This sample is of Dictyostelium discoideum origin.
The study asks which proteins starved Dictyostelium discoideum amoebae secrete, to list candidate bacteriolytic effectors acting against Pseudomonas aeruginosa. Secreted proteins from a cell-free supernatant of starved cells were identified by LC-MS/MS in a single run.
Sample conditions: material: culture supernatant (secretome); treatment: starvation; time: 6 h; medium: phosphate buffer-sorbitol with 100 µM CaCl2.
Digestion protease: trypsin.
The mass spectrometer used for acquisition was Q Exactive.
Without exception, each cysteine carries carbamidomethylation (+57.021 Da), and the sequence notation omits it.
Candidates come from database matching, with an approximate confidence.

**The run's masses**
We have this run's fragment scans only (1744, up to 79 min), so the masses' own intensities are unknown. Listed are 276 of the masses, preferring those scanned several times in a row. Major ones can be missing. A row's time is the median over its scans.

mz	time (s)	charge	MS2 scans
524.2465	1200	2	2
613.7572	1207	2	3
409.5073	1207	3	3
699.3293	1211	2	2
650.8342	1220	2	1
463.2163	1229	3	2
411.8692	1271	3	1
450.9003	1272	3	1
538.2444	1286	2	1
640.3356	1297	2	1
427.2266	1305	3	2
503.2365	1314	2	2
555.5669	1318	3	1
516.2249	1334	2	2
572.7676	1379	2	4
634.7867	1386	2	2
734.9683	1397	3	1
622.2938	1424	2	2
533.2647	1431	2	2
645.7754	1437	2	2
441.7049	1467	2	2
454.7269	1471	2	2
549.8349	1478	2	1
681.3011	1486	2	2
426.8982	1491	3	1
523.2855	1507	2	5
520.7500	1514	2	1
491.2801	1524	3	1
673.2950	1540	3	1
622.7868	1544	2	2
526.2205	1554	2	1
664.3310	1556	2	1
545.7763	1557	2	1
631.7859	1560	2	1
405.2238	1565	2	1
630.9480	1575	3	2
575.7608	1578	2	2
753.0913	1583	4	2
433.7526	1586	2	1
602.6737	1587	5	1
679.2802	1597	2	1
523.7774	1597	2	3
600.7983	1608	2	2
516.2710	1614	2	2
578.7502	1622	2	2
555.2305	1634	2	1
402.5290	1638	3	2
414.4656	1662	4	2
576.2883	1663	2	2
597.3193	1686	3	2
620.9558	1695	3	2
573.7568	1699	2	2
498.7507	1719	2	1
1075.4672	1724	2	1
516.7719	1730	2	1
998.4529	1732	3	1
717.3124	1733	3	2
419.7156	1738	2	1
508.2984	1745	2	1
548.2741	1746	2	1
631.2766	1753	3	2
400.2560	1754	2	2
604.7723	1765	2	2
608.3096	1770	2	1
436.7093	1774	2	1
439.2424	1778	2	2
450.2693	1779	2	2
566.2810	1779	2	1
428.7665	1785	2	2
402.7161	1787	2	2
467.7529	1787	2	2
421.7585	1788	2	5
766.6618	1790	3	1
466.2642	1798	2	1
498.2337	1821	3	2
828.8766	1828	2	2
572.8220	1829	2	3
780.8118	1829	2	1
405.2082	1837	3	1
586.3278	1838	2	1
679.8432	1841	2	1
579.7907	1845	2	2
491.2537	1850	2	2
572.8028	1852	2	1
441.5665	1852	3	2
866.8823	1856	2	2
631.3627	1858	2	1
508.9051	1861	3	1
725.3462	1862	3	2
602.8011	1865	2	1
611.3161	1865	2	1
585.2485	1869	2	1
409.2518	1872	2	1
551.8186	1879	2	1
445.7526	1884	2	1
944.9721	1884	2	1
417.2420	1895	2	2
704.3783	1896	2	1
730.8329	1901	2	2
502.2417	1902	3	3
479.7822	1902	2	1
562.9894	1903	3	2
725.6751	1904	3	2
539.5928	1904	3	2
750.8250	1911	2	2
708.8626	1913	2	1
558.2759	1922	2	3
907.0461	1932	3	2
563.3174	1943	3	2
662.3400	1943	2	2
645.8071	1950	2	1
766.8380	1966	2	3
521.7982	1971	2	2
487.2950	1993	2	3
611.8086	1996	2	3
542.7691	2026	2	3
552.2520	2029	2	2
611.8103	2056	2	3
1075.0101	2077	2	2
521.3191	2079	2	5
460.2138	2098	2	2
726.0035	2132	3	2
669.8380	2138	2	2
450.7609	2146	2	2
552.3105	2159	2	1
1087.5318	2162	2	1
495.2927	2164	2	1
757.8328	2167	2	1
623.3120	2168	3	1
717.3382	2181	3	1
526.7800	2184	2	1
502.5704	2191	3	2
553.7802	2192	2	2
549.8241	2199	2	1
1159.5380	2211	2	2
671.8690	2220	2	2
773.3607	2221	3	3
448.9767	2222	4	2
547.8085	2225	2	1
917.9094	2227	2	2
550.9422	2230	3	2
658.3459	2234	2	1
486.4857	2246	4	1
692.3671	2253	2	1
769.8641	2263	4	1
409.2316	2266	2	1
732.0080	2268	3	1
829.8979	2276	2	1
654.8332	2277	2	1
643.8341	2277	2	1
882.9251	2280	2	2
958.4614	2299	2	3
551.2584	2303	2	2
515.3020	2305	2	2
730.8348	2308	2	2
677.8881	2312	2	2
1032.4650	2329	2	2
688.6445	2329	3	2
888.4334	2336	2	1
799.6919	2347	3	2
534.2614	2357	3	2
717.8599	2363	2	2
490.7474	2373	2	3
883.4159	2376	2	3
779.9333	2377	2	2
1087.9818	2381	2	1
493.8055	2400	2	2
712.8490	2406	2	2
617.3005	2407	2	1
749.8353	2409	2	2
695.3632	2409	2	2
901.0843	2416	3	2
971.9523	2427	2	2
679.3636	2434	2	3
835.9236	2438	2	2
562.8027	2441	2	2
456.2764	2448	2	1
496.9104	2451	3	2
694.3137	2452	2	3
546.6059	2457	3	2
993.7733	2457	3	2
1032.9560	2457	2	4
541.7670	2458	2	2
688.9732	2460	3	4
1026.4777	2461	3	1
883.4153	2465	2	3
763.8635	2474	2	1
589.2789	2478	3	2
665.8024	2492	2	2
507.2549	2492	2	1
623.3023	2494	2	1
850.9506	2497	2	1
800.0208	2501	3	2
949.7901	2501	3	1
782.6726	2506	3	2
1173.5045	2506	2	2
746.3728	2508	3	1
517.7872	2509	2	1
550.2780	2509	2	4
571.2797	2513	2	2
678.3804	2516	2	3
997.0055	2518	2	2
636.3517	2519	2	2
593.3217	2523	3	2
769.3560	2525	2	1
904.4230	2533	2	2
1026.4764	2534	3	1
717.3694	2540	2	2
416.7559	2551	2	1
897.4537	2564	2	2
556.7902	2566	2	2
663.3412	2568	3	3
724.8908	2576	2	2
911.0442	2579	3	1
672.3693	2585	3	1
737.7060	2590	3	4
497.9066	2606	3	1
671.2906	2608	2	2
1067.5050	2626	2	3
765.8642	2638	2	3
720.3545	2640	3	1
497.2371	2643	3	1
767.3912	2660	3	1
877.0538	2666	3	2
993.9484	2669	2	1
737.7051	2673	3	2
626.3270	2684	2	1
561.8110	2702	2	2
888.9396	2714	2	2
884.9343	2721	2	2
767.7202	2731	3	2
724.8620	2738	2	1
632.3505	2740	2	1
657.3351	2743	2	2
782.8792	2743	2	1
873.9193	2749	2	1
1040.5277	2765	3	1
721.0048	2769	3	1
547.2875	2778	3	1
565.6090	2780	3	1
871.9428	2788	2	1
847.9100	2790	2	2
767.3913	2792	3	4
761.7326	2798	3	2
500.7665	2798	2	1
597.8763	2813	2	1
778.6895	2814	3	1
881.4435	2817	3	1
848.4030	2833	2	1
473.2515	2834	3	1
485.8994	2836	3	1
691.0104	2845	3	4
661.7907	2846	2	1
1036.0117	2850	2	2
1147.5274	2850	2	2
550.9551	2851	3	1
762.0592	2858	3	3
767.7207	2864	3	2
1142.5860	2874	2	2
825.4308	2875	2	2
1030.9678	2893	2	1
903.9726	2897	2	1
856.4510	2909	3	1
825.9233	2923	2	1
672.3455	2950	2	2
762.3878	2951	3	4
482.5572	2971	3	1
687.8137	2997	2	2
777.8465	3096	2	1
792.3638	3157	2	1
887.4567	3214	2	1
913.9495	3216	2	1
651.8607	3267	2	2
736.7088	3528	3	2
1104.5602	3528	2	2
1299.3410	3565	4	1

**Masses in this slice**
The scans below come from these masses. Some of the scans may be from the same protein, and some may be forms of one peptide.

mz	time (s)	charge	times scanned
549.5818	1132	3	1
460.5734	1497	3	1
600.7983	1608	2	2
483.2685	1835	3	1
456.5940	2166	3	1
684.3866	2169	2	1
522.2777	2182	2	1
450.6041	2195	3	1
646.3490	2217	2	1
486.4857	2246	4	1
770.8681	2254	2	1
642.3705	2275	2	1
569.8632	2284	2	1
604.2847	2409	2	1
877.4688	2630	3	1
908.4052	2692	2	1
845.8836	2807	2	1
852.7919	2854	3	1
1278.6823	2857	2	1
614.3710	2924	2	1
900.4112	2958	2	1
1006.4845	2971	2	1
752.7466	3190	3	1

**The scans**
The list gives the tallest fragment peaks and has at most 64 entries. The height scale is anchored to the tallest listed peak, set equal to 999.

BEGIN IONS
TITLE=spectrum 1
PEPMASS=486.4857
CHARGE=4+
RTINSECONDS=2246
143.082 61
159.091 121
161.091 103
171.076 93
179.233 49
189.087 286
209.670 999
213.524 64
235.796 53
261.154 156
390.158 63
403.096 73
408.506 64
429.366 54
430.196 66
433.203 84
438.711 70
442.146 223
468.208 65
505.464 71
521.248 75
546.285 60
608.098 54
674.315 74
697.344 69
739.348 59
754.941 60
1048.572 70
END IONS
Proposed sequence: STFPGTGAHFAHWLGDNK, probability 60%
Annotation: 261.154 [y2], 546.285 [y5], 189.087 [b2], 433.203 [b4], 171.076 [b2-H2O], 161.091 [a2], 521.248 [int PGTGAH], 159.091 [imm. W]

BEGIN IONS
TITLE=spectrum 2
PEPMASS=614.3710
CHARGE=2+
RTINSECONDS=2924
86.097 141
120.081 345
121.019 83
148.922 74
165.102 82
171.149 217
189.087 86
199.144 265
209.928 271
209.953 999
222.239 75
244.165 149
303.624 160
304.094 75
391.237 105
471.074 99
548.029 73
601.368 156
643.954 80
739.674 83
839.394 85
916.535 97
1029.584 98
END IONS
Proposed sequence: VVISDIPIFPK, probability 90%
Annotation: 244.165 [y2], 391.237 [y3], 601.368 [y5], 1029.584 [y9], 199.144 [b2], 171.149 [a2], 86.097 [imm. L/I], 120.081 [imm. F]

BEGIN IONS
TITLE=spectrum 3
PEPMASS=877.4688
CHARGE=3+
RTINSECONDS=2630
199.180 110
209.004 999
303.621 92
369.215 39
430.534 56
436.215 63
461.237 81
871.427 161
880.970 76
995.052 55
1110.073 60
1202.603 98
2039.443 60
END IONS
Proposed sequence: LIGETENLQNRPPALIPIEDNAGR, probability 60%
Annotation: 871.427 [y8], 436.215 [y8(2+)], 880.970 [y16(2+)], 1202.603 [y22(2+)], 199.180 [a2]

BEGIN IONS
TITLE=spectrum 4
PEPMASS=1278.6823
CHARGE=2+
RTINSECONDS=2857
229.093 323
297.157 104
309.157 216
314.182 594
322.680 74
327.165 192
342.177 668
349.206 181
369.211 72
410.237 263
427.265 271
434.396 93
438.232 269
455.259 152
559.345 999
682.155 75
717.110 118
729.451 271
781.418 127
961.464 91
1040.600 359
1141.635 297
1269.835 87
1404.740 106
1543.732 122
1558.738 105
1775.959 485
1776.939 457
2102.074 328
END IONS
Proposed sequence: GGNIIPTQPTSSYVTPVDGIPITTK, probability 90%
Annotation: 349.206 [y3], 559.345 [y5], 729.451 [y7], 1040.600 [y10], 1141.635 [y11], 1775.959 [y17], 2102.074 [y20], 229.093 [b3], 342.177 [b4], 455.259 [b5], 781.418 [b8], 438.232 [b5-NH3], 314.182 [a4], 427.265 [a5], 309.157 [int PTQ-H2O], 327.165 [int PTQ]

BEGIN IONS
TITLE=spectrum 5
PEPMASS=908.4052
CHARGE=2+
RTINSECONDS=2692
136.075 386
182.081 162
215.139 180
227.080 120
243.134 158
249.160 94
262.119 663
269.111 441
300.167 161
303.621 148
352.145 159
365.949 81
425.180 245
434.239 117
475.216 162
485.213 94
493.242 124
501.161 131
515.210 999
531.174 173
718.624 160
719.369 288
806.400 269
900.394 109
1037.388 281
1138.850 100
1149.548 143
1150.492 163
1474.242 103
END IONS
Proposed sequence: ELYNM[+15.9949]DDLSPTSWTK, probability 90%
Annotation: 434.239 [y3], 719.369 [y6], 806.400 [y7], 1149.548 [y10], 243.134 [b2], 215.139 [a2], 136.075 [imm. Y]

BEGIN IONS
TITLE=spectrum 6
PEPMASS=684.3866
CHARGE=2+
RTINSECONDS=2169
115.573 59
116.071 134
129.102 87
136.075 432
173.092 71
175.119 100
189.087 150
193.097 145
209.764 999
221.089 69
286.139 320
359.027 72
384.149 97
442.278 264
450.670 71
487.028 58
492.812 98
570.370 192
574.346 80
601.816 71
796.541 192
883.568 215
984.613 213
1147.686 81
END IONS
Proposed sequence: GYYTSLIKPGLR, probability 99%
Annotation: 175.119 [y1], 442.278 [y4], 570.370 [y5], 796.541 [y7], 883.568 [y8], 984.613 [y9], 492.812 [y9(2+)], 1147.686 [y10], 574.346 [y10(2+)], 221.089 [b2], 384.149 [b3], 193.097 [a2], 189.087 [int TS], 136.075 [imm. Y]

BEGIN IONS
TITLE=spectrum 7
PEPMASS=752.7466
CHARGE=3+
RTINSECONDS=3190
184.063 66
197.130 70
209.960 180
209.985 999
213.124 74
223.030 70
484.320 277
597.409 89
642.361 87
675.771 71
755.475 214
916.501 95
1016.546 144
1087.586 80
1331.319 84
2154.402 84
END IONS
Proposed sequence: ATSEILGSLTPVATCGTLPLVR, probability 90%
Annotation: 484.320 [y4], 597.409 [y5], 755.475 [y7], 1016.546 [y9], 1087.586 [y10], 642.361 [y12(2+)]

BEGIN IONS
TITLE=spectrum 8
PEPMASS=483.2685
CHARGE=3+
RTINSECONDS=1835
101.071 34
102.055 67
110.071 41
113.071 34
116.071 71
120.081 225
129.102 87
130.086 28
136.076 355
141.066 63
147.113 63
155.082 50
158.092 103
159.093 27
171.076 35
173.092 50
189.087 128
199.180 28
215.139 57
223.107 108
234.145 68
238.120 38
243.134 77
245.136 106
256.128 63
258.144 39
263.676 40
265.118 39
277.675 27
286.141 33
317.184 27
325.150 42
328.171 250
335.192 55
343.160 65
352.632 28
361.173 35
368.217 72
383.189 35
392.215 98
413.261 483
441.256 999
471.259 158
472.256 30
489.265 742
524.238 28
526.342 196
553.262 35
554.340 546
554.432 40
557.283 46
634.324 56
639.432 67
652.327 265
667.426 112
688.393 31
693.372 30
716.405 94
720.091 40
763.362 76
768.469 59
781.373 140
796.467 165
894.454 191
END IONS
Proposed sequence: RGNIIIEYPGTSK, probability 99%
Annotation: 147.113 [y1], 234.145 [y2], 335.192 [y3], 392.215 [y4], 489.265 [y5], 245.136 [y5(2+)], 652.327 [y6], 781.373 [y7], 894.454 [y8], 328.171 [b3], 441.256 [b4], 554.340 [b5], 277.675 [b5(2+)], 667.426 [b6], 796.467 [b7], 129.102 [y1-H2O], 130.086 [y1-NH3], 317.184 [y3-H2O], 159.093 [y3-H2O(2+)], 471.259 [y5-H2O], 634.324 [y6-H2O], 763.362 [y7-H2O], 413.261 [a4], 526.342 [a5], 639.432 [a6], 768.469 [a7], 155.082 [int PG], 171.076 [int TS-H2O], 189.087 [int TS], 215.139 [int IE-CO], 238.120 [int PGT-H2O], 243.134 [int IE], 256.128 [int PGT], 343.160 [int PGTS], 102.055 [imm. E], 136.076 [imm. Y]

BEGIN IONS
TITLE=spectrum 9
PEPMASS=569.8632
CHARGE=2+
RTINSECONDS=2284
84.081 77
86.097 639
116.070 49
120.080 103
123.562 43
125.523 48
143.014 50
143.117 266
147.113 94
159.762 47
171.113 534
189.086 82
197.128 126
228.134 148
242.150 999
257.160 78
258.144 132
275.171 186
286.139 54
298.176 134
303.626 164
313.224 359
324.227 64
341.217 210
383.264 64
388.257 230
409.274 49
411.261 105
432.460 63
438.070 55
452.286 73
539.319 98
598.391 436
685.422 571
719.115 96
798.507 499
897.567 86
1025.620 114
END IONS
Proposed sequence: LGAVISPIIQK, probability 99%
Annotation: 147.113 [y1], 275.171 [y2], 388.257 [y3], 598.391 [y5], 685.422 [y6], 798.507 [y7], 897.567 [y8], 171.113 [b2], 242.150 [b3], 341.217 [b4], 257.160 [y2-H2O], 258.144 [y2-NH3], 143.117 [a2], 313.224 [a4], 228.134 [int GAV], 298.176 [int ISP], 324.227 [int PII], 411.261 [int ISPI], 452.286 [int PIIQ], 84.081 [imm. K-NH3], 86.097 [imm. L/I]

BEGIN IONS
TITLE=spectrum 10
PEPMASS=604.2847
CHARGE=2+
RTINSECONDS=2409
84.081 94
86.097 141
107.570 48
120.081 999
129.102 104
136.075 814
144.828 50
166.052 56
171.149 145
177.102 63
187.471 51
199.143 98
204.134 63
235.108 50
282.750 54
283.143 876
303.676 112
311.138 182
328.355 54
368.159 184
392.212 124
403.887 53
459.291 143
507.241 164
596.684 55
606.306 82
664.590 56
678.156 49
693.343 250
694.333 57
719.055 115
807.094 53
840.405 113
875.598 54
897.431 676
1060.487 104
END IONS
Proposed sequence: FYGFSVDSTGK, probability 99%
Annotation: 204.134 [y2], 392.212 [y4], 507.241 [y5], 606.306 [y6], 693.343 [y7], 840.405 [y8], 897.431 [y9], 1060.487 [y10], 311.138 [b2], 368.159 [b3], 129.102 [y1-H2O], 283.143 [a2], 235.108 [int FS], 84.081 [imm. K-NH3], 120.081 [imm. F], 136.075 [imm. Y]

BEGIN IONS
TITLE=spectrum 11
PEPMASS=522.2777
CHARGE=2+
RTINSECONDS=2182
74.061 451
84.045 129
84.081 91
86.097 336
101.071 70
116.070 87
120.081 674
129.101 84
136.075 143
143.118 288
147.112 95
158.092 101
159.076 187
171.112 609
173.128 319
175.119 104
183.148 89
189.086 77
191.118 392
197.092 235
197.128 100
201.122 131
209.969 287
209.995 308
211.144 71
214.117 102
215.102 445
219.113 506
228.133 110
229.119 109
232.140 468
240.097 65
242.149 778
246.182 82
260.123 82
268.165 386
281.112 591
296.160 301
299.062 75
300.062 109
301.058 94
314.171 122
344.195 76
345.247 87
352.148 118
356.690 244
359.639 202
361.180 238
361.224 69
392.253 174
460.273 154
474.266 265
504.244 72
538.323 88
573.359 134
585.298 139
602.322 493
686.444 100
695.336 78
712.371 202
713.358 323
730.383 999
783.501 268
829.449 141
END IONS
Proposed sequence: not identified

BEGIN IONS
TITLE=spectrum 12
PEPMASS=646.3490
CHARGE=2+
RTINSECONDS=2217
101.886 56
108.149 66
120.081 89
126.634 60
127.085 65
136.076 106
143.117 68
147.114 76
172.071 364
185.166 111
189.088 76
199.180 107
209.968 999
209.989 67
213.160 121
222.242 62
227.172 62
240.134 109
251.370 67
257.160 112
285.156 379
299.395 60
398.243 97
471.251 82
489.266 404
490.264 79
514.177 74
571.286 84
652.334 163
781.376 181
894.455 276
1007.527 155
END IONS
Relative to scan 8, this peptide measures about 156.10 Da lighter. Recurring here: scan 8's y1, y5, y6, y7 and y8. Shifted by that mass: that scan's b3 to 172.071 (b2 here), b4 to 285.156 (b3 here), b5 to 398.243 (b4 here).
Proposed sequence: GNIIIEYPGTSK, probability 99%
Annotation: 147.114 [y1], 489.266 [y5], 652.334 [y6], 781.376 [y7], 894.455 [y8], 1007.527 [y9], 172.071 [b2], 285.156 [b3], 398.243 [b4], 471.251 [y5-H2O], 257.160 [a3], 189.088 [int TS], 136.076 [imm. Y]

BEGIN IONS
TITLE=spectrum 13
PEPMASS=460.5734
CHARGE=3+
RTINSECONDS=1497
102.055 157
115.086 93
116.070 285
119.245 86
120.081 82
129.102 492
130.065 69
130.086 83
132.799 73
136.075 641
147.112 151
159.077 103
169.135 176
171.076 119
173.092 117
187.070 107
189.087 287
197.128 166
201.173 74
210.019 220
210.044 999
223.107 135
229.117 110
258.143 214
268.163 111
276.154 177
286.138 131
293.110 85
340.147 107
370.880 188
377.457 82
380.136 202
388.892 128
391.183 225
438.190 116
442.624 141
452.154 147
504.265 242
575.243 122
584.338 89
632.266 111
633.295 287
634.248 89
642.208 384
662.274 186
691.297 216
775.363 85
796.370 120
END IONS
Proposed sequence: TKPVASYELDEK, probability 90%
Annotation: 147.112 [y1], 276.154 [y2], 391.183 [y3], 504.265 [y4], 796.370 [y6], 584.338 [b6], 129.102 [y1-H2O], 130.086 [y1-NH3], 258.143 [y2-H2O], 268.163 [int PVA], 102.055 [imm. E], 136.075 [imm. Y]

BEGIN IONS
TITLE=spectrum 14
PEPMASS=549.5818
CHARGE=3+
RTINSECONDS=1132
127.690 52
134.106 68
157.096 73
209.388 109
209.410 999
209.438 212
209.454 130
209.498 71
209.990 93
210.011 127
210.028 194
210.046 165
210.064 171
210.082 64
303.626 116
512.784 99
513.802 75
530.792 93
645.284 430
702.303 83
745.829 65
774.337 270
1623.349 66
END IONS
Proposed sequence: VGSNPNCGRPLCCR, probability 90%
Annotation: 645.284 [y10(2+)], 702.303 [y11(2+)], 745.829 [y12(2+)], 774.337 [y13(2+)], 157.096 [b2]

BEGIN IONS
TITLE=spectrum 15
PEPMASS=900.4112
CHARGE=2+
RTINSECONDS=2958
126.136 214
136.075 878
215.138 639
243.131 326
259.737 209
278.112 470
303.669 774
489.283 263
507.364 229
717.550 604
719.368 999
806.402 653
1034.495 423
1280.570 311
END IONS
Against scan 5, the neutral mass is about 15.99 Da lighter. The peaks in common include that scan's b2, y6 and y7.
Proposed sequence: ELYNMDDLSPTSWTK, probability 90%
Annotation: 719.368 [y6], 806.402 [y7], 1034.495 [y9], 1280.570 [y11], 243.131 [b2], 215.138 [a2], 278.112 [int YN], 136.075 [imm. Y]

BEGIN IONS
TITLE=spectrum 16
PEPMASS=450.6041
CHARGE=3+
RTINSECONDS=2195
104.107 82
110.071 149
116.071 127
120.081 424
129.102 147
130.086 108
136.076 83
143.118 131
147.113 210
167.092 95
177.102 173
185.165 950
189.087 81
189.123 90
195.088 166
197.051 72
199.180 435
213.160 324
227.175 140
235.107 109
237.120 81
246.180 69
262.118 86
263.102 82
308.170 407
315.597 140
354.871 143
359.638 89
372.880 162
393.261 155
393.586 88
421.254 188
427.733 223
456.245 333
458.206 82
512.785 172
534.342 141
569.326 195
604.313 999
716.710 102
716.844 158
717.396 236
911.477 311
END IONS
Proposed sequence: VLIIGHIPCTVK, probability 99%
Annotation: 147.113 [y1], 246.180 [y2], 604.313 [y5], 717.396 [y6], 427.733 [y7(2+)], 911.477 [y8], 456.245 [y8(2+)], 512.785 [y9(2+)], 569.326 [y10(2+)], 213.160 [b2], 129.102 [y1-H2O], 130.086 [y1-NH3], 185.165 [a2], 167.092 [int GH-CO], 195.088 [int GH], 199.180 [int LI-CO], 227.175 [int LI], 308.170 [int IGH], 421.254 [int IIGH], 458.206 [int PCTV], 110.071 [imm. H]

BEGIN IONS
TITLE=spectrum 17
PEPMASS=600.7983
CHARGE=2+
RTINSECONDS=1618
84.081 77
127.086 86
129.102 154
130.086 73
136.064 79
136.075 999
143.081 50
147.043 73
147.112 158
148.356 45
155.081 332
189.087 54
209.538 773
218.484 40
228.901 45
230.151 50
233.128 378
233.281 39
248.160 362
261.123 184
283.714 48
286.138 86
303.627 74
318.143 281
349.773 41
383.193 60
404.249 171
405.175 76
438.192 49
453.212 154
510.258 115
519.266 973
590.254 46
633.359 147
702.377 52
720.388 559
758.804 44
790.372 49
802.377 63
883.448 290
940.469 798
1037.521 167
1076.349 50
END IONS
Proposed sequence: YPGYSTQGVTK, probability 99%
Annotation: 147.112 [y1], 248.160 [y2], 404.249 [y4], 633.359 [y6], 720.388 [y7], 883.448 [y8], 940.469 [y9], 1037.521 [y10], 519.266 [y10(2+)], 261.123 [b2], 318.143 [b3], 129.102 [y1-H2O], 130.086 [y1-NH3], 230.151 [y2-H2O], 702.377 [y7-H2O], 510.258 [y10-H2O(2+)], 233.128 [a2], 127.086 [int PG-CO], 155.081 [int PG], 189.087 [int ST], 405.175 [int PGYS], 84.081 [imm. K-NH3], 136.075 [imm. Y]

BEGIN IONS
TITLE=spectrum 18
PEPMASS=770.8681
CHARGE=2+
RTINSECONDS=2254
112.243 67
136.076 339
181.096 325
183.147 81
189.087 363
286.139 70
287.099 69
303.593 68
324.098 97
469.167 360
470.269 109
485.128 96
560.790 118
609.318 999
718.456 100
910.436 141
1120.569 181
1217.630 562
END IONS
Proposed sequence: YCPPIYNYPTPR, probability 90%
Annotation: 470.269 [y4], 910.436 [y7], 1120.569 [y9], 560.790 [y9(2+)], 1217.630 [y10], 609.318 [y10(2+)], 324.098 [b2], 136.076 [imm. Y]

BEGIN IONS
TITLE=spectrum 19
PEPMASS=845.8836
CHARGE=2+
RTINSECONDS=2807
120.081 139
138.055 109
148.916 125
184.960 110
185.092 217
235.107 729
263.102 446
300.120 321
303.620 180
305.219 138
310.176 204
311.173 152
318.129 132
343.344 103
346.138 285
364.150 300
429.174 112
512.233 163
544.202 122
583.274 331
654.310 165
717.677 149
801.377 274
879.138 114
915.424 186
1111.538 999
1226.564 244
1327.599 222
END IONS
Proposed sequence: DFTTDPVNFAASDYK, probability 99%
Annotation: 310.176 [y2], 512.233 [y4], 583.274 [y5], 654.310 [y6], 801.377 [y7], 915.424 [y8], 1111.538 [y10], 1226.564 [y11], 1327.599 [y12], 263.102 [b2], 364.150 [b3], 346.138 [b3-H2O], 235.107 [a2], 300.120 [int TTD-H2O], 311.173 [int PVN], 318.129 [int TTD], 120.081 [imm. F]

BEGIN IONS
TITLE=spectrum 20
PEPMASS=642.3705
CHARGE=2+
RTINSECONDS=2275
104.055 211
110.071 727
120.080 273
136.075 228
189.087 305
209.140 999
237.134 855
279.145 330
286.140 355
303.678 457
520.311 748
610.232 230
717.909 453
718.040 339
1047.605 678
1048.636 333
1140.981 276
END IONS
Proposed sequence: HVIEALTPYLK, probability 55%
Annotation: 520.311 [y4], 1047.605 [y9], 237.134 [b2], 209.140 [a2], 110.071 [imm. H], 136.075 [imm. Y]

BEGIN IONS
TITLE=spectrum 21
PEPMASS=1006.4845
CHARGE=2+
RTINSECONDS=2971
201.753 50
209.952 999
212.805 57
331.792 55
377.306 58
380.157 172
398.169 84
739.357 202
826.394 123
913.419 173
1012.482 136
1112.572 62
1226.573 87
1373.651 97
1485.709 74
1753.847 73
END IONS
Proposed sequence: YSFIQFDVVSSPSSSAYK, probability 90%
Annotation: 739.357 [y7], 826.394 [y8], 913.419 [y9], 1012.482 [y10], 1226.573 [y12], 1373.651 [y13], 398.169 [b3], 380.157 [b3-H2O]

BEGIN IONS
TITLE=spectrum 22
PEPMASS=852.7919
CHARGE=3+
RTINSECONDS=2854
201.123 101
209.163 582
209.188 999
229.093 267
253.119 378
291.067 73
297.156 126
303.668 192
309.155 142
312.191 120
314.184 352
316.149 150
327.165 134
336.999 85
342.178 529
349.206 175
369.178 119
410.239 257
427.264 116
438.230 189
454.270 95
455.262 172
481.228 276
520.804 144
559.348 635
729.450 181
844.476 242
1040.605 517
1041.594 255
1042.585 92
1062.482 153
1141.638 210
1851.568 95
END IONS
The same neutral mass as scan 4, at another charge and at about the same time. Shared peaks include that scan's b3, b4, b5, y3, y5, y7, y10 and y11.
Proposed sequence: GGNIIPTQPTSSYVTPVDGIPITTK, probability 90%
Annotation: 349.206 [y3], 559.348 [y5], 729.450 [y7], 844.476 [y8], 1040.605 [y10], 520.804 [y10(2+)], 1141.638 [y11], 229.093 [b3], 342.178 [b4], 455.262 [b5], 438.230 [b5-NH3], 314.184 [a4], 427.264 [a5], 309.155 [int PTQ-H2O], 312.191 [int IPT], 327.165 [int PTQ], 369.178 [int PVDG]

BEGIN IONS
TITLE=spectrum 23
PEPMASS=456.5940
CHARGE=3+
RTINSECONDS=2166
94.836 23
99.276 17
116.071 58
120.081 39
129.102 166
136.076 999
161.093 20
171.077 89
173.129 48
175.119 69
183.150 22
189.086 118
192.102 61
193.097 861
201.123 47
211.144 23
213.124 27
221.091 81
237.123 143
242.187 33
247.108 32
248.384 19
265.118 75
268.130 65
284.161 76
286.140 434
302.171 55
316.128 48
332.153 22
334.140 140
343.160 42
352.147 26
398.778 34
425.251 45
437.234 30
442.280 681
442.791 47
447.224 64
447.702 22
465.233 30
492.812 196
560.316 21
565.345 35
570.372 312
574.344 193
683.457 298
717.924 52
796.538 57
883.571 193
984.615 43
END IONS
The same neutral mass as scan 6, in a different charge state and at about the same time. Shared peaks include that scan's y1, y4, y5, y7, y8, y9, y9(2+) and y10(2+).
Proposed sequence: GYYTSLIKPGLR, probability 99%
Annotation: 175.119 [y1], 442.280 [y4], 570.372 [y5], 683.457 [y6], 796.538 [y7], 398.778 [y7(2+)], 883.571 [y8], 984.615 [y9], 492.812 [y9(2+)], 574.344 [y10(2+)], 221.091 [b2], 425.251 [y4-NH3], 565.345 [y10-H2O(2+)], 193.097 [a2], 161.093 [int TS-CO], 171.077 [int TS-H2O], 173.129 [int SL-CO], 189.086 [int TS], 201.123 [int SL], 237.123 [int YT-CO], 242.187 [int IK], 247.108 [int YT-H2O], 265.118 [int YT], 284.161 [int TSL-H2O], 302.171 [int TSL], 334.140 [int YTS-H2O], 352.147 [int YTS], 465.233 [int YTSL], 136.076 [imm. Y]

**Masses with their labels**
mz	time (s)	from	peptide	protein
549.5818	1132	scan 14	VGSNPNCGRPLCCR	sgmA
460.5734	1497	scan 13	TKPVASYELDEK	argE
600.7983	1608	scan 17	YPGYSTQGVTK	gaa
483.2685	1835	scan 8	RGNIIIEYPGTSK	argE
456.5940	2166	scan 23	GYYTSLIKPGLR	sgmA
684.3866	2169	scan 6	GYYTSLIKPGLR	sgmA
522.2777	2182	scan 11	unassigned	-
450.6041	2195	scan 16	VLIIGHIPCTVK	sgmA
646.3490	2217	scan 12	GNIIIEYPGTSK	argE
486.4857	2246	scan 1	STFPGTGAHFAHWLGDNK (uncertain)	gaa, if the peptide is right
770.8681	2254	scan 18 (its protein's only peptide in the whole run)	YCPPIYNYPTPR	abcG24 (rests on one peptide)
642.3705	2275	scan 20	HVIEALTPYLK (uncertain)	argE, if the peptide is right
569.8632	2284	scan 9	LGAVISPIIQK	Esterase, SGNH hydrolase-type (Q54K12)
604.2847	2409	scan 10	FYGFSVDSTGK	Esterase, SGNH hydrolase-type (Q54K12)
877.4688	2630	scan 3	LIGETENLQNRPPALIPIEDNAGR (uncertain)	argE, if the peptide is right
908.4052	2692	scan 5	ELYNM[+15.9949]DDLSPTSWTK	sgmA
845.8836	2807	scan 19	DFTTDPVNFAASDYK	gaa
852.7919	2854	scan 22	GGNIIPTQPTSSYVTPVDGIPITTK	gaa
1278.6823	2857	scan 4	GGNIIPTQPTSSYVTPVDGIPITTK	gaa
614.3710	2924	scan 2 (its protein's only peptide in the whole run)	VVISDIPIFPK	Uncharacterized protein (Q552B4) (rests on one peptide)
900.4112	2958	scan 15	ELYNMDDLSPTSWTK	sgmA
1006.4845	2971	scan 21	YSFIQFDVVSSPSSSAYK	gaa
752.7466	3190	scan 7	ATSEILGSLTPVATCGTLPLVR	argE

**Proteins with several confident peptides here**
- Scans 4, 17, 19, 21 and 22: 4 peptides of Maltase (gaa, Q55D50). These scans cover residues 29-39, 319-333, 717-741 and 780-797 of its 867 residues. Scan 1 may belong here too.
- Scans 5, 6, 14, 15, 16 and 23: 4 peptides of Sphingomyelin phosphodiesterase A (sgmA, Q55C09). These scans cover residues 202-215, 339-350, 396-407 and 515-529 of its 583 residues.
- Scans 7, 8, 12 and 13: 4 peptides of Acetylornithine deacetylase (argE, P54638). These scans cover residues 2-13, 77-89 and 377-398 of its 447 residues. Scans 3 and 20 may belong here too.
- Scans 9 and 10: 2 peptides of Esterase, SGNH hydrolase-type (DDB_G0287647, Q54K12). These scans cover residues 194-204 and 407-417 of its 421 residues.